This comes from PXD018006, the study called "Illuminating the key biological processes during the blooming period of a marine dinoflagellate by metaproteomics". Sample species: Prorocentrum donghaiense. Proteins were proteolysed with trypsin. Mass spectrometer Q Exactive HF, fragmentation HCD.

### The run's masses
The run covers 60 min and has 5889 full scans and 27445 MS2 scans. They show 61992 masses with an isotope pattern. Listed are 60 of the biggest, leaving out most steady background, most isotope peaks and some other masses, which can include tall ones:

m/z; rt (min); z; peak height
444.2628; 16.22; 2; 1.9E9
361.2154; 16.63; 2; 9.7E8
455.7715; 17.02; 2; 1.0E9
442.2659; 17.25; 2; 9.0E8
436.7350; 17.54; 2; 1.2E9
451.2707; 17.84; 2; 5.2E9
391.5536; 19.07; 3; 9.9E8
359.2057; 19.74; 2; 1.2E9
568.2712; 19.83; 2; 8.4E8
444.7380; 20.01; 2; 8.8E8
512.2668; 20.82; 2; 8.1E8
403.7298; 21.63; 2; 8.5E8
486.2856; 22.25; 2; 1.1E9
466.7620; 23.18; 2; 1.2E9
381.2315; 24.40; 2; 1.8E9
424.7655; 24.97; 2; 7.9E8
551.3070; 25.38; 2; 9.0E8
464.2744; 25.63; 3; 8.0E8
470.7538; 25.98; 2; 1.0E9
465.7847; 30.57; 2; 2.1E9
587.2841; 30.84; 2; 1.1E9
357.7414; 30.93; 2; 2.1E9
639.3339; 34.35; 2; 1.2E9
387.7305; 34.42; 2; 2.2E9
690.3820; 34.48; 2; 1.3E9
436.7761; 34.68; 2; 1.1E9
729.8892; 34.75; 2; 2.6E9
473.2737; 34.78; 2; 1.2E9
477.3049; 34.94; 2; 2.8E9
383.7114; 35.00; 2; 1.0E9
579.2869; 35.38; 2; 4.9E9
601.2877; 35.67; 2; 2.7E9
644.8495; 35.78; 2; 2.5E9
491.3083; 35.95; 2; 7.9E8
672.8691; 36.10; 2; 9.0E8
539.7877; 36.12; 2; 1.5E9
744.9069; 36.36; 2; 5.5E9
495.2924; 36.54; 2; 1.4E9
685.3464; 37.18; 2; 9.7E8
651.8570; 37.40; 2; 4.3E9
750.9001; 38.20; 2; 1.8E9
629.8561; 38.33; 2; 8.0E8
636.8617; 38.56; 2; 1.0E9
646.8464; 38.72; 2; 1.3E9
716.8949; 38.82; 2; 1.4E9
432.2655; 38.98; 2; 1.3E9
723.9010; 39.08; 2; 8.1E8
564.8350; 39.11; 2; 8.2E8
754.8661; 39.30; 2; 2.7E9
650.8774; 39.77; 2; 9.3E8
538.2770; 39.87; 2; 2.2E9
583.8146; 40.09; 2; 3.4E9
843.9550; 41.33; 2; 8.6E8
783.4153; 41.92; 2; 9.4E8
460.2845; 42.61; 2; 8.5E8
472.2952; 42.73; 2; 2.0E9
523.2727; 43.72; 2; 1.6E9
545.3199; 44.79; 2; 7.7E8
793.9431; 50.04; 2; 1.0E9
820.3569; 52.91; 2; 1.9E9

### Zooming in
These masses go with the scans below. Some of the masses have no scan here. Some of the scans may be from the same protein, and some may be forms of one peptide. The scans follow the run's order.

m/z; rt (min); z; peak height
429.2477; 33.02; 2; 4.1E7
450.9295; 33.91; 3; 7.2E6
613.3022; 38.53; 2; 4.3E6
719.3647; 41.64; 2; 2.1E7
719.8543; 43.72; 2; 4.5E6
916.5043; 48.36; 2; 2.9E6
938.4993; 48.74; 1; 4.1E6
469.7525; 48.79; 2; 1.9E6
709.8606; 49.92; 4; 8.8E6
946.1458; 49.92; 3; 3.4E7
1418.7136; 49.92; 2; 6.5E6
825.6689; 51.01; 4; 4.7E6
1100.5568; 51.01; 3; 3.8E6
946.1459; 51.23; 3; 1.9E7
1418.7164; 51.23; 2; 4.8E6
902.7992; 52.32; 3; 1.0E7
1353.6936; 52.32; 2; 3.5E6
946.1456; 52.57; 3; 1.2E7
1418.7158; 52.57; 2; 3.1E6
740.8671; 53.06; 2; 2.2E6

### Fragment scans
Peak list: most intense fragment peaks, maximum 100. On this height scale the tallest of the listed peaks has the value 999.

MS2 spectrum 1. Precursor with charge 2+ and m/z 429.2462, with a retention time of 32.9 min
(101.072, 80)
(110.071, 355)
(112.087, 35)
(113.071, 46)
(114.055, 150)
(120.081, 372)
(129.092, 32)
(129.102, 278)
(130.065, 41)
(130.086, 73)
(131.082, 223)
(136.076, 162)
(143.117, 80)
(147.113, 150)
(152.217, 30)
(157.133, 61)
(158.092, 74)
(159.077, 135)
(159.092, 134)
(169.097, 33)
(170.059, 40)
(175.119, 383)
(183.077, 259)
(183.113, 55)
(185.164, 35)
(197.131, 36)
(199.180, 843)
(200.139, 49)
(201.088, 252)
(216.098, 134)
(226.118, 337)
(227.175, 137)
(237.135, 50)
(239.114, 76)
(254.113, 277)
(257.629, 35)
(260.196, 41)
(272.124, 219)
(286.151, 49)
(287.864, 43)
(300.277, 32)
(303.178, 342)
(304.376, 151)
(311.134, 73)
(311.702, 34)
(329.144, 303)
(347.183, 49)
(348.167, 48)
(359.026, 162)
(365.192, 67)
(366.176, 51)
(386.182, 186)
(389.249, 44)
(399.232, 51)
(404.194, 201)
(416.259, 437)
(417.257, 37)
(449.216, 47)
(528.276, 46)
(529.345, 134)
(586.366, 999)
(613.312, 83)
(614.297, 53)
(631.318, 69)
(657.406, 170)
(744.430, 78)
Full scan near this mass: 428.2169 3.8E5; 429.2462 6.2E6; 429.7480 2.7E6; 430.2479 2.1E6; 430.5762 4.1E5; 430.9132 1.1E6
Fragment assignments: 175.119 [y1 +R], 303.178 [y3 +AG], 416.259 [y4 +L], 529.345 [y5 +L], 586.366 [y6 +G], 657.406 [y7 +A], 744.430 [y8 +S], 114.055 [b1 +[Acetyl]-A], 201.088 [b2 +S], 272.124 [b3 +A], 329.144 [b4 +G], 158.092 [y1-NH3], 286.151 [y3-NH3], 399.232 [y4-NH3], 183.077 [b2-H2O], 254.113 [b3-H2O], 311.134 [b4-H2O], 131.082 [internal SA-CO], 159.077 [internal SA], 199.180 [internal LL-CO], 216.098 [internal SAG], 227.175 [internal LL], 112.087 [imm(R-NH3)]
Candidate peptides:
* [Acetyl]-ASAGLLAGR	99%
Protein: Ceramide glucosyltransferase (PCOR1329_LOCUS47934, A0ABN9UFV7, Prorocentrum cordatum)

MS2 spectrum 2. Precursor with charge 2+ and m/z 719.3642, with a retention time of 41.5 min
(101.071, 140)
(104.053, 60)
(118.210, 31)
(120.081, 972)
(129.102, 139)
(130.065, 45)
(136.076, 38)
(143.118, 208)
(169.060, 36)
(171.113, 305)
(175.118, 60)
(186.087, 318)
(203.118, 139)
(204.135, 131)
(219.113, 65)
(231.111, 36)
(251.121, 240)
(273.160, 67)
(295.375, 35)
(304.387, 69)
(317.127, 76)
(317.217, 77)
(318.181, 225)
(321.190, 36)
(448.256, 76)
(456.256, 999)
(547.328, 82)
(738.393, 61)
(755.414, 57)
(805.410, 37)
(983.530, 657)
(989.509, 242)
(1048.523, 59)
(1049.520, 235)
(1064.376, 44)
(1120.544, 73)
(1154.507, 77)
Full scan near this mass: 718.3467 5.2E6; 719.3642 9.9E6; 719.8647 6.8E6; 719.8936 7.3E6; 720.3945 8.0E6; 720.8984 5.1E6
Fragment assignments: 204.135 [y2 +GK], 317.217 [y3 +L], 448.256 [y4 +M], 547.328 [y5 +V], 989.509 [y10], 1120.544 [y11 +M], 171.113 [b2 +VA], 318.181 [b3 +F], 129.102 [y1-H2O], 143.118 [a2], 104.053 [imm(M)], 120.081 [imm(F)]
Candidate peptides:
* VAFMDGNGVVMLGK	99%
Protein: Tr-type G domain-containing protein (PCOR1329_LOCUS42664, A0ABN9TWG1, Prorocentrum cordatum)

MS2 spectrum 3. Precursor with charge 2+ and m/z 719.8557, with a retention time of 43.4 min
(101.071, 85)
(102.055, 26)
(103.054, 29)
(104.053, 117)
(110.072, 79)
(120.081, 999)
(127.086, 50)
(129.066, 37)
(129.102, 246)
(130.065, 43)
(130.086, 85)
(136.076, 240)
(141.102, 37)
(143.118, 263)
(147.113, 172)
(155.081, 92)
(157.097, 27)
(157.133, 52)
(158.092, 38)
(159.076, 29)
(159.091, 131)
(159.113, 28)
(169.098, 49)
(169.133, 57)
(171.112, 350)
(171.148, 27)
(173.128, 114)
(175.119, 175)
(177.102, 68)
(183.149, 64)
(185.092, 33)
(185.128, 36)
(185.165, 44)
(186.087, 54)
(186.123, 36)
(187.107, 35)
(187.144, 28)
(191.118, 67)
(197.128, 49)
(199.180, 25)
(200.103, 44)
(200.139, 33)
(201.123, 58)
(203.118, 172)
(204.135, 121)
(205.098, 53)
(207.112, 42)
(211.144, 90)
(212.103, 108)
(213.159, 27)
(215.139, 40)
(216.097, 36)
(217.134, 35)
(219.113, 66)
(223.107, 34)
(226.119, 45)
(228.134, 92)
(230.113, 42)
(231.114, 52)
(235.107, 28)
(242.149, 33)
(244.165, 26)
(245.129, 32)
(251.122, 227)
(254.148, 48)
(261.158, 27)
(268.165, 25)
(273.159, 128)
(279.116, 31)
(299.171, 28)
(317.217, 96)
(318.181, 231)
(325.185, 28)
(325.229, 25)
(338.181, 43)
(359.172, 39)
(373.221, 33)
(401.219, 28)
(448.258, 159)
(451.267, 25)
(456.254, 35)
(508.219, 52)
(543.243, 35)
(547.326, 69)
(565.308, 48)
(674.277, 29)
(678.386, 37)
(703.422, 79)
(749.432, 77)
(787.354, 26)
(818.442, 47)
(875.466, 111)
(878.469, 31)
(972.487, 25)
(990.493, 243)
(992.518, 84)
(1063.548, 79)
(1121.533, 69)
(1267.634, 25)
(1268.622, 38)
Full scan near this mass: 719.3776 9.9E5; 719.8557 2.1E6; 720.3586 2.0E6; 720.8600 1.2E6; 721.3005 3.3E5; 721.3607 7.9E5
Compared with scan 2, the neutral mass is about 0.98 Da heavier. Shared peaks include scan 2's b2, b3, y2, y3, y4 and y5. Moved by the same mass: scan 2's y10 to 990.493, y11 to 1121.533.
Fragment assignments: 147.113 [y1 +K], 204.135 [y2 +G], 317.217 [y3 +L], 448.258 [y4 +M], 547.326 [y5 +V], 703.422 [y7 +GV], 818.442 [y8 +N[Deamidated]], 875.466 [y9 +G], 990.493 [y10 +D], 1121.533 [y11 +M], 171.112 [b2 +VA], 318.181 [b3 +F], 129.102 [y1-H2O], 130.086 [y1-NH3], 186.123 [y2-H2O], 187.107 [y2-NH3], 972.487 [y10-H2O], 143.118 [a2], 157.097 [internal GV], 191.118 [internal AF-CO], 219.113 [internal AF], 231.114 [internal VM], 251.122 [internal FM-CO], 279.116 [internal FM], 401.219 [internal VMLG], 104.053 [imm(M)], 120.081 [imm(F)]
Candidate peptides:
* VAFMDGN[Deamidated]GVVMLGK	99%
Protein: Tr-type G domain-containing protein (PCOR1329_LOCUS42664, A0ABN9TWG1, Prorocentrum cordatum)

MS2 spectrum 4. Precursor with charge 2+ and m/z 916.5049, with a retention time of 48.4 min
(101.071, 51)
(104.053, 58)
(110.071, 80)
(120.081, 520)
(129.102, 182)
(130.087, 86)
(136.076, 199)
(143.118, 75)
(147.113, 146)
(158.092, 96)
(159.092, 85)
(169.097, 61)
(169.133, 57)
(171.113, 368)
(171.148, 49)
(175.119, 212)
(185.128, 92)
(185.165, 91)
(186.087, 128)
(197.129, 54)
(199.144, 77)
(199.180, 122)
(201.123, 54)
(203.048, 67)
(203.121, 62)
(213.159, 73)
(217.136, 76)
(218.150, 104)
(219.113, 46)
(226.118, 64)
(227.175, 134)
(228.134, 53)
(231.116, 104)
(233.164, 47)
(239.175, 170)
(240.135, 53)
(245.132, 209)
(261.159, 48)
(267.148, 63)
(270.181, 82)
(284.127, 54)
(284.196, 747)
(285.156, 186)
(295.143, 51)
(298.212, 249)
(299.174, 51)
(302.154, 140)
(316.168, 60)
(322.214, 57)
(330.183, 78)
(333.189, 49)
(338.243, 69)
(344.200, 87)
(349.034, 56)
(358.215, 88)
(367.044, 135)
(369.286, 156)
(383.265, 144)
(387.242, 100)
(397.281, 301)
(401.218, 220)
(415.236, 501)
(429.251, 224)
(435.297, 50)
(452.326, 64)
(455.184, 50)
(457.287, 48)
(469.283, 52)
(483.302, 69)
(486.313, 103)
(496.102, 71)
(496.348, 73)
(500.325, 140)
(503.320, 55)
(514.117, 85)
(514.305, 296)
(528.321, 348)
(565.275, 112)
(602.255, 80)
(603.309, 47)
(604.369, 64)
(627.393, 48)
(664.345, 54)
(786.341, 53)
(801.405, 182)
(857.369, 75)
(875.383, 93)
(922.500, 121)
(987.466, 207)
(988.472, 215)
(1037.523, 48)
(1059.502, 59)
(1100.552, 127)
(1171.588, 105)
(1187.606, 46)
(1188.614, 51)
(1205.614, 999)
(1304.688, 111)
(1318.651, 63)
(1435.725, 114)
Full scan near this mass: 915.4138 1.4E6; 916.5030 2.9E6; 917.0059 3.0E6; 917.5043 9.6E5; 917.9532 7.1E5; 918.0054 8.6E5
Fragment assignments: 147.113 [y1 +K], 218.150 [y2 +A], 503.320 [y5 +TAI], 604.369 [y6 +T], 922.500 [y9 +GNF], 1037.523 [y10 +D], 1205.614 [y12 +PA], 603.309 [y12++], 1304.688 [y13 +V], 1435.725 [y14 +M], 171.113 [b2 +VA], 284.196 [b3 +L], 397.281 [b4 +I], 528.321 [b5 +M], 627.393 [b6 +V], 129.102 [y1-H2O], 130.087 [y1-NH3], 201.123 [y2-NH3], 1187.606 [y12-H2O], 143.118 [a2], 369.286 [a4], 500.325 [a5], 284.127 [internal PAD], 298.212 [internal ALI], 344.200 [internal IMV], 358.215 [internal LIM], 429.251 [internal ALIM], 457.287 [internal LIMV], 602.255 [internal PADGNF], 104.053 [imm(M)], 120.081 [imm(F)], 1188.614 [y12-H2O M+1]
Candidate peptides:
* VALIMVPADGNFTTAIAK	99%
Protein: Tr-type G domain-containing protein (PCOR1329_LOCUS42664, A0ABN9TWG1, Prorocentrum cordatum)

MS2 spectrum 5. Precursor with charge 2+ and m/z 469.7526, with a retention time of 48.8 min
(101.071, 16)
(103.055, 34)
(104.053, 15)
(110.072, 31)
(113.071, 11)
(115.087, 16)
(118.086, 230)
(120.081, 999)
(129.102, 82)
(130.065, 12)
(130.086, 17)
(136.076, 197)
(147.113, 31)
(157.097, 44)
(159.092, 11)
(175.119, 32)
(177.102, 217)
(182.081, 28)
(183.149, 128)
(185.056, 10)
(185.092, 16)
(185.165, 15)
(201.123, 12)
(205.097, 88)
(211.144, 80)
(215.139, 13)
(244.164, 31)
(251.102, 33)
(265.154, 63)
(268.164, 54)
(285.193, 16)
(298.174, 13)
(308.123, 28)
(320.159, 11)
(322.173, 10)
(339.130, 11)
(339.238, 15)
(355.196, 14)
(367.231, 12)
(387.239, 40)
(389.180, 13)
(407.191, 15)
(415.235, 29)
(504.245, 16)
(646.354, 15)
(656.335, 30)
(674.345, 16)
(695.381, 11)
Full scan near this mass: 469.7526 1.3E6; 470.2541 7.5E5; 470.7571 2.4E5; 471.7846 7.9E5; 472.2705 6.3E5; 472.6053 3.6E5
Fragment assignments: 118.086 [y1 +V], 265.154 [y2 +F], 322.173 [y3 +G], 157.097 [b2 +VG], 320.159 [b3 +Y], 407.191 [b4 +S], 504.245 [b5 +P], 674.345 [b7 +IG], 389.180 [b4-H2O], 656.335 [b7-H2O], 129.102 [a2], 646.354 [a7], 177.102 [internal GF-CO], 183.149 [internal PI-CO], 185.092 [internal SP], 205.097 [internal GF], 211.144 [internal PI], 251.102 [internal YS], 268.164 [internal PIG], 298.174 [internal SPI], 308.123 [internal GYS], 355.196 [internal SPIG], 415.235 [internal PIGF], 120.081 [imm(F)], 136.076 [imm(Y)]
Candidate peptides:
* VGYSPIGFV	99%
Protein: Tr-type G domain-containing protein (PCOR1329_LOCUS42664, A0ABN9TWG1, Prorocentrum cordatum)

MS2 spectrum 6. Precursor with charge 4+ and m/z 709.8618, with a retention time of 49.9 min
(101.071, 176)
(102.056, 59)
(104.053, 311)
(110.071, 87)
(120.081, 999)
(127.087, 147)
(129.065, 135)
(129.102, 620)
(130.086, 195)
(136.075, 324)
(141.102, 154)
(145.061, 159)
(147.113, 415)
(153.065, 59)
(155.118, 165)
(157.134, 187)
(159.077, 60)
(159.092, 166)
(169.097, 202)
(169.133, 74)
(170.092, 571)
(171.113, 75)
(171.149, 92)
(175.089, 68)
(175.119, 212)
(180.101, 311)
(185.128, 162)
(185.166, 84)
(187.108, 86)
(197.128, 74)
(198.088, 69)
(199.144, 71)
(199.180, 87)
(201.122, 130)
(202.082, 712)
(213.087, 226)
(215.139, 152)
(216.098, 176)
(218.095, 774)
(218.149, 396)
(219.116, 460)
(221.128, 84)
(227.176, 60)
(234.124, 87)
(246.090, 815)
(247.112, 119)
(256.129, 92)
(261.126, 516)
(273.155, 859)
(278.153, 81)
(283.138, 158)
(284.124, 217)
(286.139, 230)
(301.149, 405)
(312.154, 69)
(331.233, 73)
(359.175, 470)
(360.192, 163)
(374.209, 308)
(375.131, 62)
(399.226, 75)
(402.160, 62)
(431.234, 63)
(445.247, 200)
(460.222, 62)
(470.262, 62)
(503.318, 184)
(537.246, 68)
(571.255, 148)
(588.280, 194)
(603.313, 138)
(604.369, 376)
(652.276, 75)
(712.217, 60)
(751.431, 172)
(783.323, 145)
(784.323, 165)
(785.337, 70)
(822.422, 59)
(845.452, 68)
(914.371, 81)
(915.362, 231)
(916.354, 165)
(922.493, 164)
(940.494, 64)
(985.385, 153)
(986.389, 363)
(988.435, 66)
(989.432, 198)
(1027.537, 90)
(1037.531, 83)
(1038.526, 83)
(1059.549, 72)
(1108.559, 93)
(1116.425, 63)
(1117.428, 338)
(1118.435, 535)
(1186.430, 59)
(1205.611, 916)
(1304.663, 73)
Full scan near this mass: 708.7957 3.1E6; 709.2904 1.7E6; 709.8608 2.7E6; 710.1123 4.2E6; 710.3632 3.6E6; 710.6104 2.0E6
Against scan 4, the neutral mass is about 1004.42 Da heavier. Shared peaks include scan 4's y1, y2, y5, y6, y9, y10, y12 and y12++.
Fragment assignments: 147.113 [y1 +K], 218.149 [y2 +A], 331.233 [y3 +I], 503.318 [y5 +TA], 604.369 [y6 +T], 751.431 [y7 +F], 922.493 [y9 +GN], 1037.531 [y10 +D], 1108.559 [y11 +A], 1205.611 [y12 +P], 603.313 [y12++], 246.090 [b2 +NM], 359.175 [b3 +I], 460.222 [b4 +T], 588.280 [b6 +GA], 989.432 [b10], 129.102 [y1-H2O], 130.086 [y1-NH3], 201.122 [y2-NH3], 571.255 [b6-NH3], 218.095 [a2], 198.088 [internal GAS-H2O], 216.098 [internal GAS], 284.124 [internal PAD], 286.139 [internal ADV], 360.192 [internal IM[Oxidation]V], 374.209 [internal LIM[Oxidation]], 399.226 [internal DVAL], 402.160 [internal SQAD], 445.247 [internal ALIM[Oxidation]], 101.071 [imm(Q)], 104.053 [imm(M)], 120.081 [imm(F)], 1038.526 [y10 M+1]
Candidate peptides:
* NMITGASQADVALIM[Oxidation]VPADGNFTTAIAK	99%
Protein: Tr-type G domain-containing protein (PCOR1329_LOCUS42664, A0ABN9TWG1, Prorocentrum cordatum)

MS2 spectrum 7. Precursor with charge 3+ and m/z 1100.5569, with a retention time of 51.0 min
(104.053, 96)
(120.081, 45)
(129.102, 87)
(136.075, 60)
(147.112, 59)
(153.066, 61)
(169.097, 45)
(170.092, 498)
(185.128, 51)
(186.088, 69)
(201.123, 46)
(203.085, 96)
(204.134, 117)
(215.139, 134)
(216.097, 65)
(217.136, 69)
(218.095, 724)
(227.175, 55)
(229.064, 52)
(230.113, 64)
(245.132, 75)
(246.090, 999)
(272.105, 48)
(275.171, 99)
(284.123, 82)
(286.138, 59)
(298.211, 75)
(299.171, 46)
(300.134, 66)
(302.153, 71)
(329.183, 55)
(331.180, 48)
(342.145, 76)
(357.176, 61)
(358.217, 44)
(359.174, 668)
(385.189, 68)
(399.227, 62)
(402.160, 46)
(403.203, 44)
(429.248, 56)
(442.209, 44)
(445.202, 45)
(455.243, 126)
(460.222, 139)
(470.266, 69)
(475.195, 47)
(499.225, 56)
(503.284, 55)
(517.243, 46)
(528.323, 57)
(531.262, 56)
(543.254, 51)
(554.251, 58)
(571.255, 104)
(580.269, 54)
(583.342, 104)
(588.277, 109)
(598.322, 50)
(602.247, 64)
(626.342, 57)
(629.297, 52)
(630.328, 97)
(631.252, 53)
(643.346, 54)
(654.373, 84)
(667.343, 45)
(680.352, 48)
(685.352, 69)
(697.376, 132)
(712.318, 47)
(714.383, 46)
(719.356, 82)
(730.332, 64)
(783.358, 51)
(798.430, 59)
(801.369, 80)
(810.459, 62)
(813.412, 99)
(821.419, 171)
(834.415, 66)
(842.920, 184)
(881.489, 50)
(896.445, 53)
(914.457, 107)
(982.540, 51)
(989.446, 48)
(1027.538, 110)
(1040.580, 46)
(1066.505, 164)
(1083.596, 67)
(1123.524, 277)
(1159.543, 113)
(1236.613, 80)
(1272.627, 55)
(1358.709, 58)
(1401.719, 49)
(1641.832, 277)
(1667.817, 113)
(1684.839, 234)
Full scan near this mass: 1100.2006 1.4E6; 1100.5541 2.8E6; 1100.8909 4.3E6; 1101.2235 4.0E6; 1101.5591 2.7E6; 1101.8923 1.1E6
Compared with scan 6, this peptide measures about 463.23 Da heavier. The peaks in common include that scan's b2, b3, b4, b6, b10 and y1.
Fragment assignments: 147.112 [y1 +K], 455.243 [y4 +GNH], 626.342 [y5 +K[Carbamyl]], 697.376 [y6 +A], 810.459 [y7 +I], 881.489 [y8 +A], 982.540 [y9 +T], 1083.596 [y10 +T], 1401.719 [y13 +GNF], 1684.839 [y16 +PAD], 842.920 [y16++], 246.090 [b2 +NM], 359.174 [b3 +I], 460.222 [b4 +T], 517.243 [b5 +G], 588.277 [b6 +A], 989.446 [b10], 1159.543 [b12 +VA], 1272.627 [b13 +L], 129.102 [y1-H2O], 680.352 [y6-NH3], 1667.817 [y16-NH3], 834.415 [y16-NH3++], 229.064 [b2-NH3], 342.145 [b3-NH3], 442.209 [b4-H2O], 499.225 [b5-H2O], 571.255 [b6-NH3], 218.095 [a2], 331.180 [a3], 169.097 [internal PA], 185.128 [internal AL], 215.139 [internal IT], 216.097 [internal SQ], 217.136 [internal MI-CO], 227.175 [internal LI], 230.113 [internal TGA], 245.132 [internal MI], 284.123 [internal PAD], 286.138 [internal ADV], 298.211 [internal ALI], 357.176 [internal ADVA], 358.217 [internal LIM], 399.227 [internal DVAL], 402.160 [internal SQAD], 403.203 [internal MITG], 104.053 [imm(M)], 120.081 [imm(F)]
Candidate peptides:
* NMITGASQADVALIMVPADGNFTTAIAK[Carbamyl]GNHK	85%
* anything else	15%
Protein: Tr-type G domain-containing protein (PCOR1329_LOCUS42664, A0ABN9TWG1, Prorocentrum cordatum)

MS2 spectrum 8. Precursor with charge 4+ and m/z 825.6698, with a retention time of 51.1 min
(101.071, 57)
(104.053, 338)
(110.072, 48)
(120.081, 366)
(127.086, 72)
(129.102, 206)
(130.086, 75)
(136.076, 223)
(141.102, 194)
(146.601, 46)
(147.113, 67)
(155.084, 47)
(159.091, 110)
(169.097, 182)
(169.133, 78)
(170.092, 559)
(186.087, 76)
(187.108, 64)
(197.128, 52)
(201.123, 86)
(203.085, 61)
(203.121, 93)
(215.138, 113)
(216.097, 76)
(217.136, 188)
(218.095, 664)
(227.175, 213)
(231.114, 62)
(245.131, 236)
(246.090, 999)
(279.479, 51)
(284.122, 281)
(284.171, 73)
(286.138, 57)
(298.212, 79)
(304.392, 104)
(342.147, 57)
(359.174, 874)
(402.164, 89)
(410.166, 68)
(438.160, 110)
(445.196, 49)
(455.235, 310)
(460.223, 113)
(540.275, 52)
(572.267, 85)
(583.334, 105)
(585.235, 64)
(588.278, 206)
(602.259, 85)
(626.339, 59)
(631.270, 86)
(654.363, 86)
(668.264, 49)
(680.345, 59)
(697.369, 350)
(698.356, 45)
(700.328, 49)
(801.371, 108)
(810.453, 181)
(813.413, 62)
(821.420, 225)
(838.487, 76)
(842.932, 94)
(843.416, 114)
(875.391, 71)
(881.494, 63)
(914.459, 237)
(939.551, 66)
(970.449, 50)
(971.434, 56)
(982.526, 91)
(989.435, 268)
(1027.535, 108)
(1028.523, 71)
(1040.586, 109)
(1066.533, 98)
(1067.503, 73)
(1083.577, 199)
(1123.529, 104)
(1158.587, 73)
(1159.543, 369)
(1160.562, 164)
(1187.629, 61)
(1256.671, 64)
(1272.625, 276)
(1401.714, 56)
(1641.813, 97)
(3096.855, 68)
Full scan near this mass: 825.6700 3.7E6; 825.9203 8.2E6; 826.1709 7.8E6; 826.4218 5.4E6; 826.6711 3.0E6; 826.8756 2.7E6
Same neutral mass as scan 7, in a different charge state and at about the same time. Shared peaks include scan 7's y5, y6, y7, y8, y9, y10, y13 and y16++.
Fragment assignments: 147.113 [y1 +K], 284.171 [y2 +H], 455.235 [y4 +GN], 626.339 [y5 +K[Carbamyl]], 697.369 [y6 +A], 810.453 [y7 +I], 881.494 [y8 +A], 982.526 [y9 +T], 1083.577 [y10 +T], 1401.714 [y13 +GNF], 842.932 [y16++ +PAD], 246.090 [b2 +NM], 359.174 [b3 +I], 460.223 [b4 +T], 588.278 [b6 +GA], 989.435 [b10], 1159.543 [b12 +VA], 1272.625 [b13 +L], 129.102 [y1-H2O], 130.086 [y1-NH3], 680.345 [y6-NH3], 342.147 [b3-NH3], 971.434 [b10-H2O], 218.095 [a2], 821.420 [p-NH3++++], 141.102 [internal PA-CO], 169.097 [internal PA], 169.133 [internal VP-CO], 197.128 [internal VP], 203.121 [internal MV-CO], 215.138 [internal IT], 216.097 [internal SQ], 217.136 [internal MI-CO], 227.175 [internal LI], 231.114 [internal MV], 245.131 [internal MI], 284.122 [internal PAD], 286.138 [internal ADV], 298.212 [internal ALI], 402.164 [internal SQAD], 602.259 [internal PADGNF], 101.071 [imm(Q)], 104.053 [imm(M)], 110.072 [imm(H)], 120.081 [imm(F)]
Candidate peptides:
* NMITGASQADVALIMVPADGNFTTAIAK[Carbamyl]GNHK	85%
* anything else	15%
Protein: Tr-type G domain-containing protein (PCOR1329_LOCUS42664, A0ABN9TWG1, Prorocentrum cordatum)

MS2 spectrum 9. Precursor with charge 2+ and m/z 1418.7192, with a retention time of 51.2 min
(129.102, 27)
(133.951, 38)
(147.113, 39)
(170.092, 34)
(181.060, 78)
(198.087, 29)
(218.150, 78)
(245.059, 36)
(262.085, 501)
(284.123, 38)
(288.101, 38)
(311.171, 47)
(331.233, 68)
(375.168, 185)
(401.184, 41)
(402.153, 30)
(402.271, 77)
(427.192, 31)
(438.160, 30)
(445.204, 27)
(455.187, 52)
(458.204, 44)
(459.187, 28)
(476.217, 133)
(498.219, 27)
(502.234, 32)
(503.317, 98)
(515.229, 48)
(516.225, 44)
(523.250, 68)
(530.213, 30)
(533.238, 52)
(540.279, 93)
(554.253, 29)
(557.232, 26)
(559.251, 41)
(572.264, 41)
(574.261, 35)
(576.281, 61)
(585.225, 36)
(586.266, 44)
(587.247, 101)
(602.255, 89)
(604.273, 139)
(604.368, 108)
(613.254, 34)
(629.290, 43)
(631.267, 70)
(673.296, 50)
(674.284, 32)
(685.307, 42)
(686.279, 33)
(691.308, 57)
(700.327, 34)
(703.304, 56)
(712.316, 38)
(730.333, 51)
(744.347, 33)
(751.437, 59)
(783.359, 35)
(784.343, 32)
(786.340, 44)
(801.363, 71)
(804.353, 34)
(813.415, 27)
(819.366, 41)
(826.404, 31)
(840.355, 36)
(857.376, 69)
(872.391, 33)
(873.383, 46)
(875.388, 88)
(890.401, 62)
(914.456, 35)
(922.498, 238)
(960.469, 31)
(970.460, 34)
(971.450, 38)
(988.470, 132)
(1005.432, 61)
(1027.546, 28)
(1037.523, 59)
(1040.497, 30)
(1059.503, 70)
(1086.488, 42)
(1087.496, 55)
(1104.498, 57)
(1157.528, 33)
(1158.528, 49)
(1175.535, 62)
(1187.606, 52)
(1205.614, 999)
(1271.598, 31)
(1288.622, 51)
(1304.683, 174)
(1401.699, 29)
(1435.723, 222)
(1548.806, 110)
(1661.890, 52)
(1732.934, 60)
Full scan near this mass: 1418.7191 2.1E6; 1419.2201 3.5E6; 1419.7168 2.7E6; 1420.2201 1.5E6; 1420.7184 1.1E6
The same neutral mass as scan 6, at another charge. A modification may sit on another residue here, which would move the fragments between the two sites. Recurring here: scan 6's y2, y3, y5, y6, y7, y9, y10 and y12.
Fragment assignments: 147.113 [y1 +K], 218.150 [y2 +A], 331.233 [y3 +I], 402.271 [y4 +A], 503.317 [y5 +T], 604.368 [y6 +T], 751.437 [y7 +F], 922.498 [y9 +GN], 1037.523 [y10 +D], 1205.614 [y12 +PA], 1304.683 [y13 +V], 1435.723 [y14 +M], 1548.806 [y15 +I], 1661.890 [y16 +L], 1732.934 [y17 +A], 262.085 [b2 +NM[Oxidation]], 375.168 [b3 +I], 476.217 [b4 +T], 533.238 [b5 +G], 604.273 [b6 +A], 691.308 [b7 +S], 819.366 [b8 +Q], 890.401 [b9 +A], 1005.432 [b10 +D], 1104.498 [b11 +V], 1175.535 [b12 +A], 1288.622 [b13 +L], 1401.699 [b14 +I], 129.102 [y1-H2O], 1187.606 [y12-H2O], 198.087 [b2-CH4SO], 245.059 [b2-NH3], 311.171 [b3-CH4SO], 458.204 [b4-H2O], 459.187 [b4-NH3], 515.229 [b5-H2O], 540.279 [b6-CH4SO], 586.266 [b6-H2O], 587.247 [b6-NH3], 673.296 [b7-H2O], 674.284 [b7-NH3], 801.363 [b8-H2O], 826.404 [b9-CH4SO], 872.391 [b9-H2O], 873.383 [b9-NH3], 1040.497 [b11-CH4SO], 1086.488 [b11-H2O], 1157.528 [b12-H2O], 1271.598 [b13-NH3], 576.281 [a6], 284.123 [internal PAD], 455.187 [internal PADGN], 602.255 [internal PADGNF], 1087.496 [b11-H2O M+1]
Candidate peptides:
* NM[Oxidation]ITGASQADVALIMVPADGNFTTAIAK	99%
Protein: Tr-type G domain-containing protein (PCOR1329_LOCUS42664, A0ABN9TWG1, Prorocentrum cordatum)

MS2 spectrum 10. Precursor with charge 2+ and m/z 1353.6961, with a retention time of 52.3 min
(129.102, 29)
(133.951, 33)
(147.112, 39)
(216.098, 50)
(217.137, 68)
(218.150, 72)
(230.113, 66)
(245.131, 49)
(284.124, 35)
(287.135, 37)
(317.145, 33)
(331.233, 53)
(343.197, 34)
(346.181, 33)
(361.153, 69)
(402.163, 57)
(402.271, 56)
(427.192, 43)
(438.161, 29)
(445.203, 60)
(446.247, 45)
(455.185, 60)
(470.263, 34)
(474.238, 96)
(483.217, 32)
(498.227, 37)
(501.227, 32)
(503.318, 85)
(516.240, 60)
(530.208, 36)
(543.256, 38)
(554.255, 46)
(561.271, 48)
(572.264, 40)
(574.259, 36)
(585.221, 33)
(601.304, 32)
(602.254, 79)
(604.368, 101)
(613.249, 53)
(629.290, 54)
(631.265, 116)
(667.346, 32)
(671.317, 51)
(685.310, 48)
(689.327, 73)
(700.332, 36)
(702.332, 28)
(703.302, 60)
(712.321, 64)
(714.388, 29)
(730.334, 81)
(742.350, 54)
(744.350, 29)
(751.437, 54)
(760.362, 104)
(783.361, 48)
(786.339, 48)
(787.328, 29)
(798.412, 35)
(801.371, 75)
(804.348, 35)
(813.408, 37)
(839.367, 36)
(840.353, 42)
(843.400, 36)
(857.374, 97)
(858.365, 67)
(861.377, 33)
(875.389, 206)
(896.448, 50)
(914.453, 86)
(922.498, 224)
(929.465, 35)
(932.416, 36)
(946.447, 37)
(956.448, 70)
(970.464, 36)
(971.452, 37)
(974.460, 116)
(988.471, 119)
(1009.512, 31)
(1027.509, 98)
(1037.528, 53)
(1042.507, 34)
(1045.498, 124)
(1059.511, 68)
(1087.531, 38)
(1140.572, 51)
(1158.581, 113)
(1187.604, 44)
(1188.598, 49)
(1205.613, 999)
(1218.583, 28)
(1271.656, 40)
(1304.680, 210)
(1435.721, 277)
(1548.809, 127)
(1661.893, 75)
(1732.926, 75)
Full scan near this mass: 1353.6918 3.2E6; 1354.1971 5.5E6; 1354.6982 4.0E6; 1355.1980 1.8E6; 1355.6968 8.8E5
Relative to scan 4, the neutral mass is about 874.38 Da heavier. Recurring here: scan 4's y2, y5, y6, y9, y10, y12, y13 and y14. Moved by the same mass: scan 4's b2 to 1045.498 (b11 here), b3 to 1158.581 (b12 here), b4 to 1271.656 (b13 here).
Fragment assignments: 147.112 [y1 +K], 218.150 [y2 +A], 331.233 [y3 +I], 402.271 [y4 +A], 503.318 [y5 +T], 604.368 [y6 +T], 751.437 [y7 +F], 922.498 [y9 +GN], 1037.528 [y10 +D], 1205.613 [y12 +PA], 1304.680 [y13 +V], 1435.721 [y14 +M], 1548.809 [y15 +I], 1661.893 [y16 +L], 1732.926 [y17 +A], 245.131 [b2 +MI], 346.181 [b3 +T], 474.238 [b5 +GA], 561.271 [b6 +S], 689.327 [b7 +Q], 760.362 [b8 +A], 875.389 [b9 +D], 974.460 [b10 +V], 1045.498 [b11 +A], 1158.581 [b12 +L], 1271.656 [b13 +I], 129.102 [y1-H2O], 1187.604 [y12-H2O], 1188.598 [y12-NH3], 543.256 [b6-H2O], 671.317 [b7-H2O], 742.350 [b8-H2O], 857.374 [b9-H2O], 858.365 [b9-NH3], 956.448 [b10-H2O], 1140.572 [b12-H2O], 217.137 [a2], 216.098 [internal SQ], 230.113 [internal TGA], 284.124 [internal PAD], 287.135 [internal ASQ], 317.145 [internal TGAS], 343.197 [internal ITGA], 402.163 [internal SQAD], 455.185 [internal PADGN], 602.254 [internal PADGNF]
Candidate peptides:
* MITGASQADVALIMVPADGNFTTAIAK	99%
Protein: Tr-type G domain-containing protein (PCOR1329_LOCUS42664, A0ABN9TWG1, Prorocentrum cordatum)

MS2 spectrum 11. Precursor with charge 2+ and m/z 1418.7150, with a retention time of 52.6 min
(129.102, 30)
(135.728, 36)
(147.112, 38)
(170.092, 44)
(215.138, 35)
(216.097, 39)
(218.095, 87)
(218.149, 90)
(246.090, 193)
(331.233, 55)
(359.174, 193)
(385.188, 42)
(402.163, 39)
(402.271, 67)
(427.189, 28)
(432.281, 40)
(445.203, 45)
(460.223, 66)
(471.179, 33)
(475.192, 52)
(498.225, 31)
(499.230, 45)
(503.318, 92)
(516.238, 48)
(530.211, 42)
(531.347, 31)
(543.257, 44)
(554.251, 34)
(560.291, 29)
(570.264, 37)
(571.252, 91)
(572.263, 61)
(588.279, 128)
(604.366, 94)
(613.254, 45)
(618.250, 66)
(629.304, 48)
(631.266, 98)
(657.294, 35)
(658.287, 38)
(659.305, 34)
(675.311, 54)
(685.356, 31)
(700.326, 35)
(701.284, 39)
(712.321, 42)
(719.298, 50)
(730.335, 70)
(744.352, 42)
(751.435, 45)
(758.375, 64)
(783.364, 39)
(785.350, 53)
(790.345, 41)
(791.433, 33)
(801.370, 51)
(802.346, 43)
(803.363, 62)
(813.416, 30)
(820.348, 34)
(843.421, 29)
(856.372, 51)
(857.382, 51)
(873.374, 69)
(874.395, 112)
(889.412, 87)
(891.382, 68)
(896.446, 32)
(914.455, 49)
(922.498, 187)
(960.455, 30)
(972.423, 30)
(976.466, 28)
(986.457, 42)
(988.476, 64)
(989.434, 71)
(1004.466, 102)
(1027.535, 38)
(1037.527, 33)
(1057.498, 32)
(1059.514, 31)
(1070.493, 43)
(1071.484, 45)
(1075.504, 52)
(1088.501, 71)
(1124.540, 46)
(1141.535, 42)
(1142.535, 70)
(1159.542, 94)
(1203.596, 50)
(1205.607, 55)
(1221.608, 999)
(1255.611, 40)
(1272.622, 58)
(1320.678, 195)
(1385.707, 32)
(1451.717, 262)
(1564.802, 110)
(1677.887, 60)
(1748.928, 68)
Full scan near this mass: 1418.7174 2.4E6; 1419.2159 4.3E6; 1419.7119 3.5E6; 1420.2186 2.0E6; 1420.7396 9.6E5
The same neutral mass as scan 6, in a different charge state, but 3 min later. A modification may sit on another residue here, which would move the fragments between the two sites. Shared peaks include scan 6's y1, y2, y3, y5, y6, y7, y9 and y10.
Fragment assignments: 147.112 [y1 +K], 218.149 [y2 +A], 331.233 [y3 +I], 402.271 [y4 +A], 503.318 [y5 +T], 604.366 [y6 +T], 751.435 [y7 +F], 922.498 [y9 +GN], 1037.527 [y10 +D], 1221.608 [y12 +P[Oxidation]A], 1320.678 [y13 +V], 1451.717 [y14 +M], 1564.802 [y15 +I], 1677.887 [y16 +L], 1748.928 [y17 +A], 246.090 [b2 +NM], 359.174 [b3 +I], 460.223 [b4 +T], 588.279 [b6 +GA], 675.311 [b7 +S], 803.363 [b8 +Q], 989.434 [b10 +AD], 1088.501 [b11 +V], 1159.542 [b12 +A], 1272.622 [b13 +L], 1385.707 [b14 +I], 129.102 [y1-H2O], 1203.596 [y12-H2O], 499.230 [b5-H2O], 570.264 [b6-H2O], 571.252 [b6-NH3], 658.287 [b7-NH3], 857.382 [b9-NH3], 1070.493 [b11-H2O], 1071.484 [b11-NH3], 1141.535 [b12-H2O], 218.095 [a2], 215.138 [internal IT], 216.097 [internal SQ], 402.163 [internal SQAD], 618.250 [internal P[Oxidation]ADGNF]
Candidate peptides:
* NMITGASQADVALIMVP[Oxidation]ADGNFTTAIAK	98%
Protein: Tr-type G domain-containing protein (PCOR1329_LOCUS42664, A0ABN9TWG1, Prorocentrum cordatum)

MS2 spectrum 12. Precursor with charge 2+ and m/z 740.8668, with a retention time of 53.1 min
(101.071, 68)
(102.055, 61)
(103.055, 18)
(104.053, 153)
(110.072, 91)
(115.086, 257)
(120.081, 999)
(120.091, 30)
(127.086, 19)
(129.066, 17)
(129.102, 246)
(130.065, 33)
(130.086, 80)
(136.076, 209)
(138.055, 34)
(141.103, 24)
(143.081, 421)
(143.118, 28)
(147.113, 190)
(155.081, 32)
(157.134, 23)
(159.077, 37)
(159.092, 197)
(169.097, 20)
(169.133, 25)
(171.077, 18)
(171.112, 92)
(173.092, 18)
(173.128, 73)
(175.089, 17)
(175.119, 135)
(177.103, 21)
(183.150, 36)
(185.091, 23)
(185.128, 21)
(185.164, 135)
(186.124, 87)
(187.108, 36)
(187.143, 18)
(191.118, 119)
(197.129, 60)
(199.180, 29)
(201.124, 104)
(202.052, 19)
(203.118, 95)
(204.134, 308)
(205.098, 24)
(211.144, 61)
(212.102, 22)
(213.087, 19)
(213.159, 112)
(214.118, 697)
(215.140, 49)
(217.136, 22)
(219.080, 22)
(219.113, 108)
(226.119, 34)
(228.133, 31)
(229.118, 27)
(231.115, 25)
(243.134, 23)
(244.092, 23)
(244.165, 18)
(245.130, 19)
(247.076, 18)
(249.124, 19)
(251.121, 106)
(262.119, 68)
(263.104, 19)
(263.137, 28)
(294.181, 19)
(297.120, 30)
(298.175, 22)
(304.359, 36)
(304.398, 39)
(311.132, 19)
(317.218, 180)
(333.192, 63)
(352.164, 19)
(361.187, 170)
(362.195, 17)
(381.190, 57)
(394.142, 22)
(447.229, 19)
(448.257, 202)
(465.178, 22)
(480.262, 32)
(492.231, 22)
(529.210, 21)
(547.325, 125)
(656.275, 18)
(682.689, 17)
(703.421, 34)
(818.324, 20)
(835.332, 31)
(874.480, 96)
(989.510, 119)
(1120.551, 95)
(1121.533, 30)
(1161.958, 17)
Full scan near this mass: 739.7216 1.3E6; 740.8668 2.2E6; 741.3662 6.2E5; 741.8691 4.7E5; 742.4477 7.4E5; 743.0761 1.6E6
Relative to scan 2, this peptide measures about 43.01 Da heavier. The peaks in common include scan 2's y2, y3, y4, y5, y10 and y11. Shifted by that mass: scan 2's b2 to 214.118, b3 to 361.187.
Fragment assignments: 147.113 [y1 +K], 204.134 [y2 +G], 317.218 [y3 +L], 448.257 [y4 +M], 547.325 [y5 +V], 703.421 [y7 +GV], 874.480 [y9 +GN], 989.510 [y10 +D], 1120.551 [y11 +M], 143.081 [b1 +[Carbamyl]-V], 214.118 [b2 +A], 361.187 [b3 +F], 492.231 [b4 +M], 835.332 [b8], 129.102 [y1-H2O], 130.086 [y1-NH3], 187.108 [y2-NH3], 818.324 [b8-NH3], 115.086 [a1], 186.124 [a2], 333.192 [a3], 143.118 [internal LG-CO], 171.112 [internal LG], 191.118 [internal AF-CO], 217.136 [internal ML-CO], 219.080 [internal MD-CO], 219.113 [internal AF], 231.115 [internal VM], 245.130 [internal ML], 247.076 [internal MD], 394.142 [internal FMD], 465.178 [internal AFMD], 104.053 [imm(M)], 120.081 [imm(F)]
Candidate peptides:
* [Carbamyl]-VAFMDGNGVVMLGK	90%
Protein: Tr-type G domain-containing protein (PCOR1329_LOCUS42664, A0ABN9TWG1, Prorocentrum cordatum)

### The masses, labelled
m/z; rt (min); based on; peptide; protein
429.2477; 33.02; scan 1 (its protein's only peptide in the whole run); [Acetyl]-ASAGLLAGR; Ceramide glucosyltransferase (A0ABN9UFV7) (rests on one peptide)
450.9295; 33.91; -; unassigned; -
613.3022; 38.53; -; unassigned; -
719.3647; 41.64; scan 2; VAFMDGNGVVMLGK; Tr-type G domain-containing protein (A0ABN9TWG1)
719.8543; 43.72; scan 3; VAFMDGN[Deamidated]GVVMLGK; Tr-type G domain-containing protein (A0ABN9TWG1)
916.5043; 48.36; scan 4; VALIMVPADGNFTTAIAK; Tr-type G domain-containing protein (A0ABN9TWG1)
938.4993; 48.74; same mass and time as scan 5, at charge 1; VGYSPIGFV; Tr-type G domain-containing protein (A0ABN9TWG1)
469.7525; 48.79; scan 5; VGYSPIGFV; Tr-type G domain-containing protein (A0ABN9TWG1)
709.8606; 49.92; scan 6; NMITGASQADVALIM[Oxidation]VPADGNFTTAIAK; Tr-type G domain-containing protein (A0ABN9TWG1)
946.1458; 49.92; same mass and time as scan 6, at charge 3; NMITGASQADVALIM[Oxidation]VPADGNFTTAIAK; Tr-type G domain-containing protein (A0ABN9TWG1)
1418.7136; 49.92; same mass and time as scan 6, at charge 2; NMITGASQADVALIM[Oxidation]VPADGNFTTAIAK; Tr-type G domain-containing protein (A0ABN9TWG1)
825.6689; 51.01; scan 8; NMITGASQADVALIMVPADGNFTTAIAK[Carbamyl]GNHK; Tr-type G domain-containing protein (A0ABN9TWG1)
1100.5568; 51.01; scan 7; NMITGASQADVALIMVPADGNFTTAIAK[Carbamyl]GNHK; Tr-type G domain-containing protein (A0ABN9TWG1)
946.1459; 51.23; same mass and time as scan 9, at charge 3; NM[Oxidation]ITGASQADVALIMVPADGNFTTAIAK; Tr-type G domain-containing protein (A0ABN9TWG1)
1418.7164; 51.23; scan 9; NM[Oxidation]ITGASQADVALIMVPADGNFTTAIAK; Tr-type G domain-containing protein (A0ABN9TWG1)
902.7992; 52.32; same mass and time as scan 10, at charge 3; MITGASQADVALIMVPADGNFTTAIAK; Tr-type G domain-containing protein (A0ABN9TWG1)
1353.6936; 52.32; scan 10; MITGASQADVALIMVPADGNFTTAIAK; Tr-type G domain-containing protein (A0ABN9TWG1)
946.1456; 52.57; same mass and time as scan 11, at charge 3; NMITGASQADVALIMVP[Oxidation]ADGNFTTAIAK; Tr-type G domain-containing protein (A0ABN9TWG1)
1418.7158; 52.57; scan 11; NMITGASQADVALIMVP[Oxidation]ADGNFTTAIAK; Tr-type G domain-containing protein (A0ABN9TWG1)
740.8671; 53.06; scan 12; [Carbamyl]-VAFMDGNGVVMLGK; Tr-type G domain-containing protein (A0ABN9TWG1)

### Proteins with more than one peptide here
- Scans 2, 3, 4, 5, 6, 7, 8, 9, 10, 11 and 12: 6 peptides of Tr-type G domain-containing protein (PCOR1329_LOCUS42664, A0ABN9TWG1, Prorocentrum cordatum). These scans cover residues 588-619, 860-868 and 929-942 of its 2461 residues.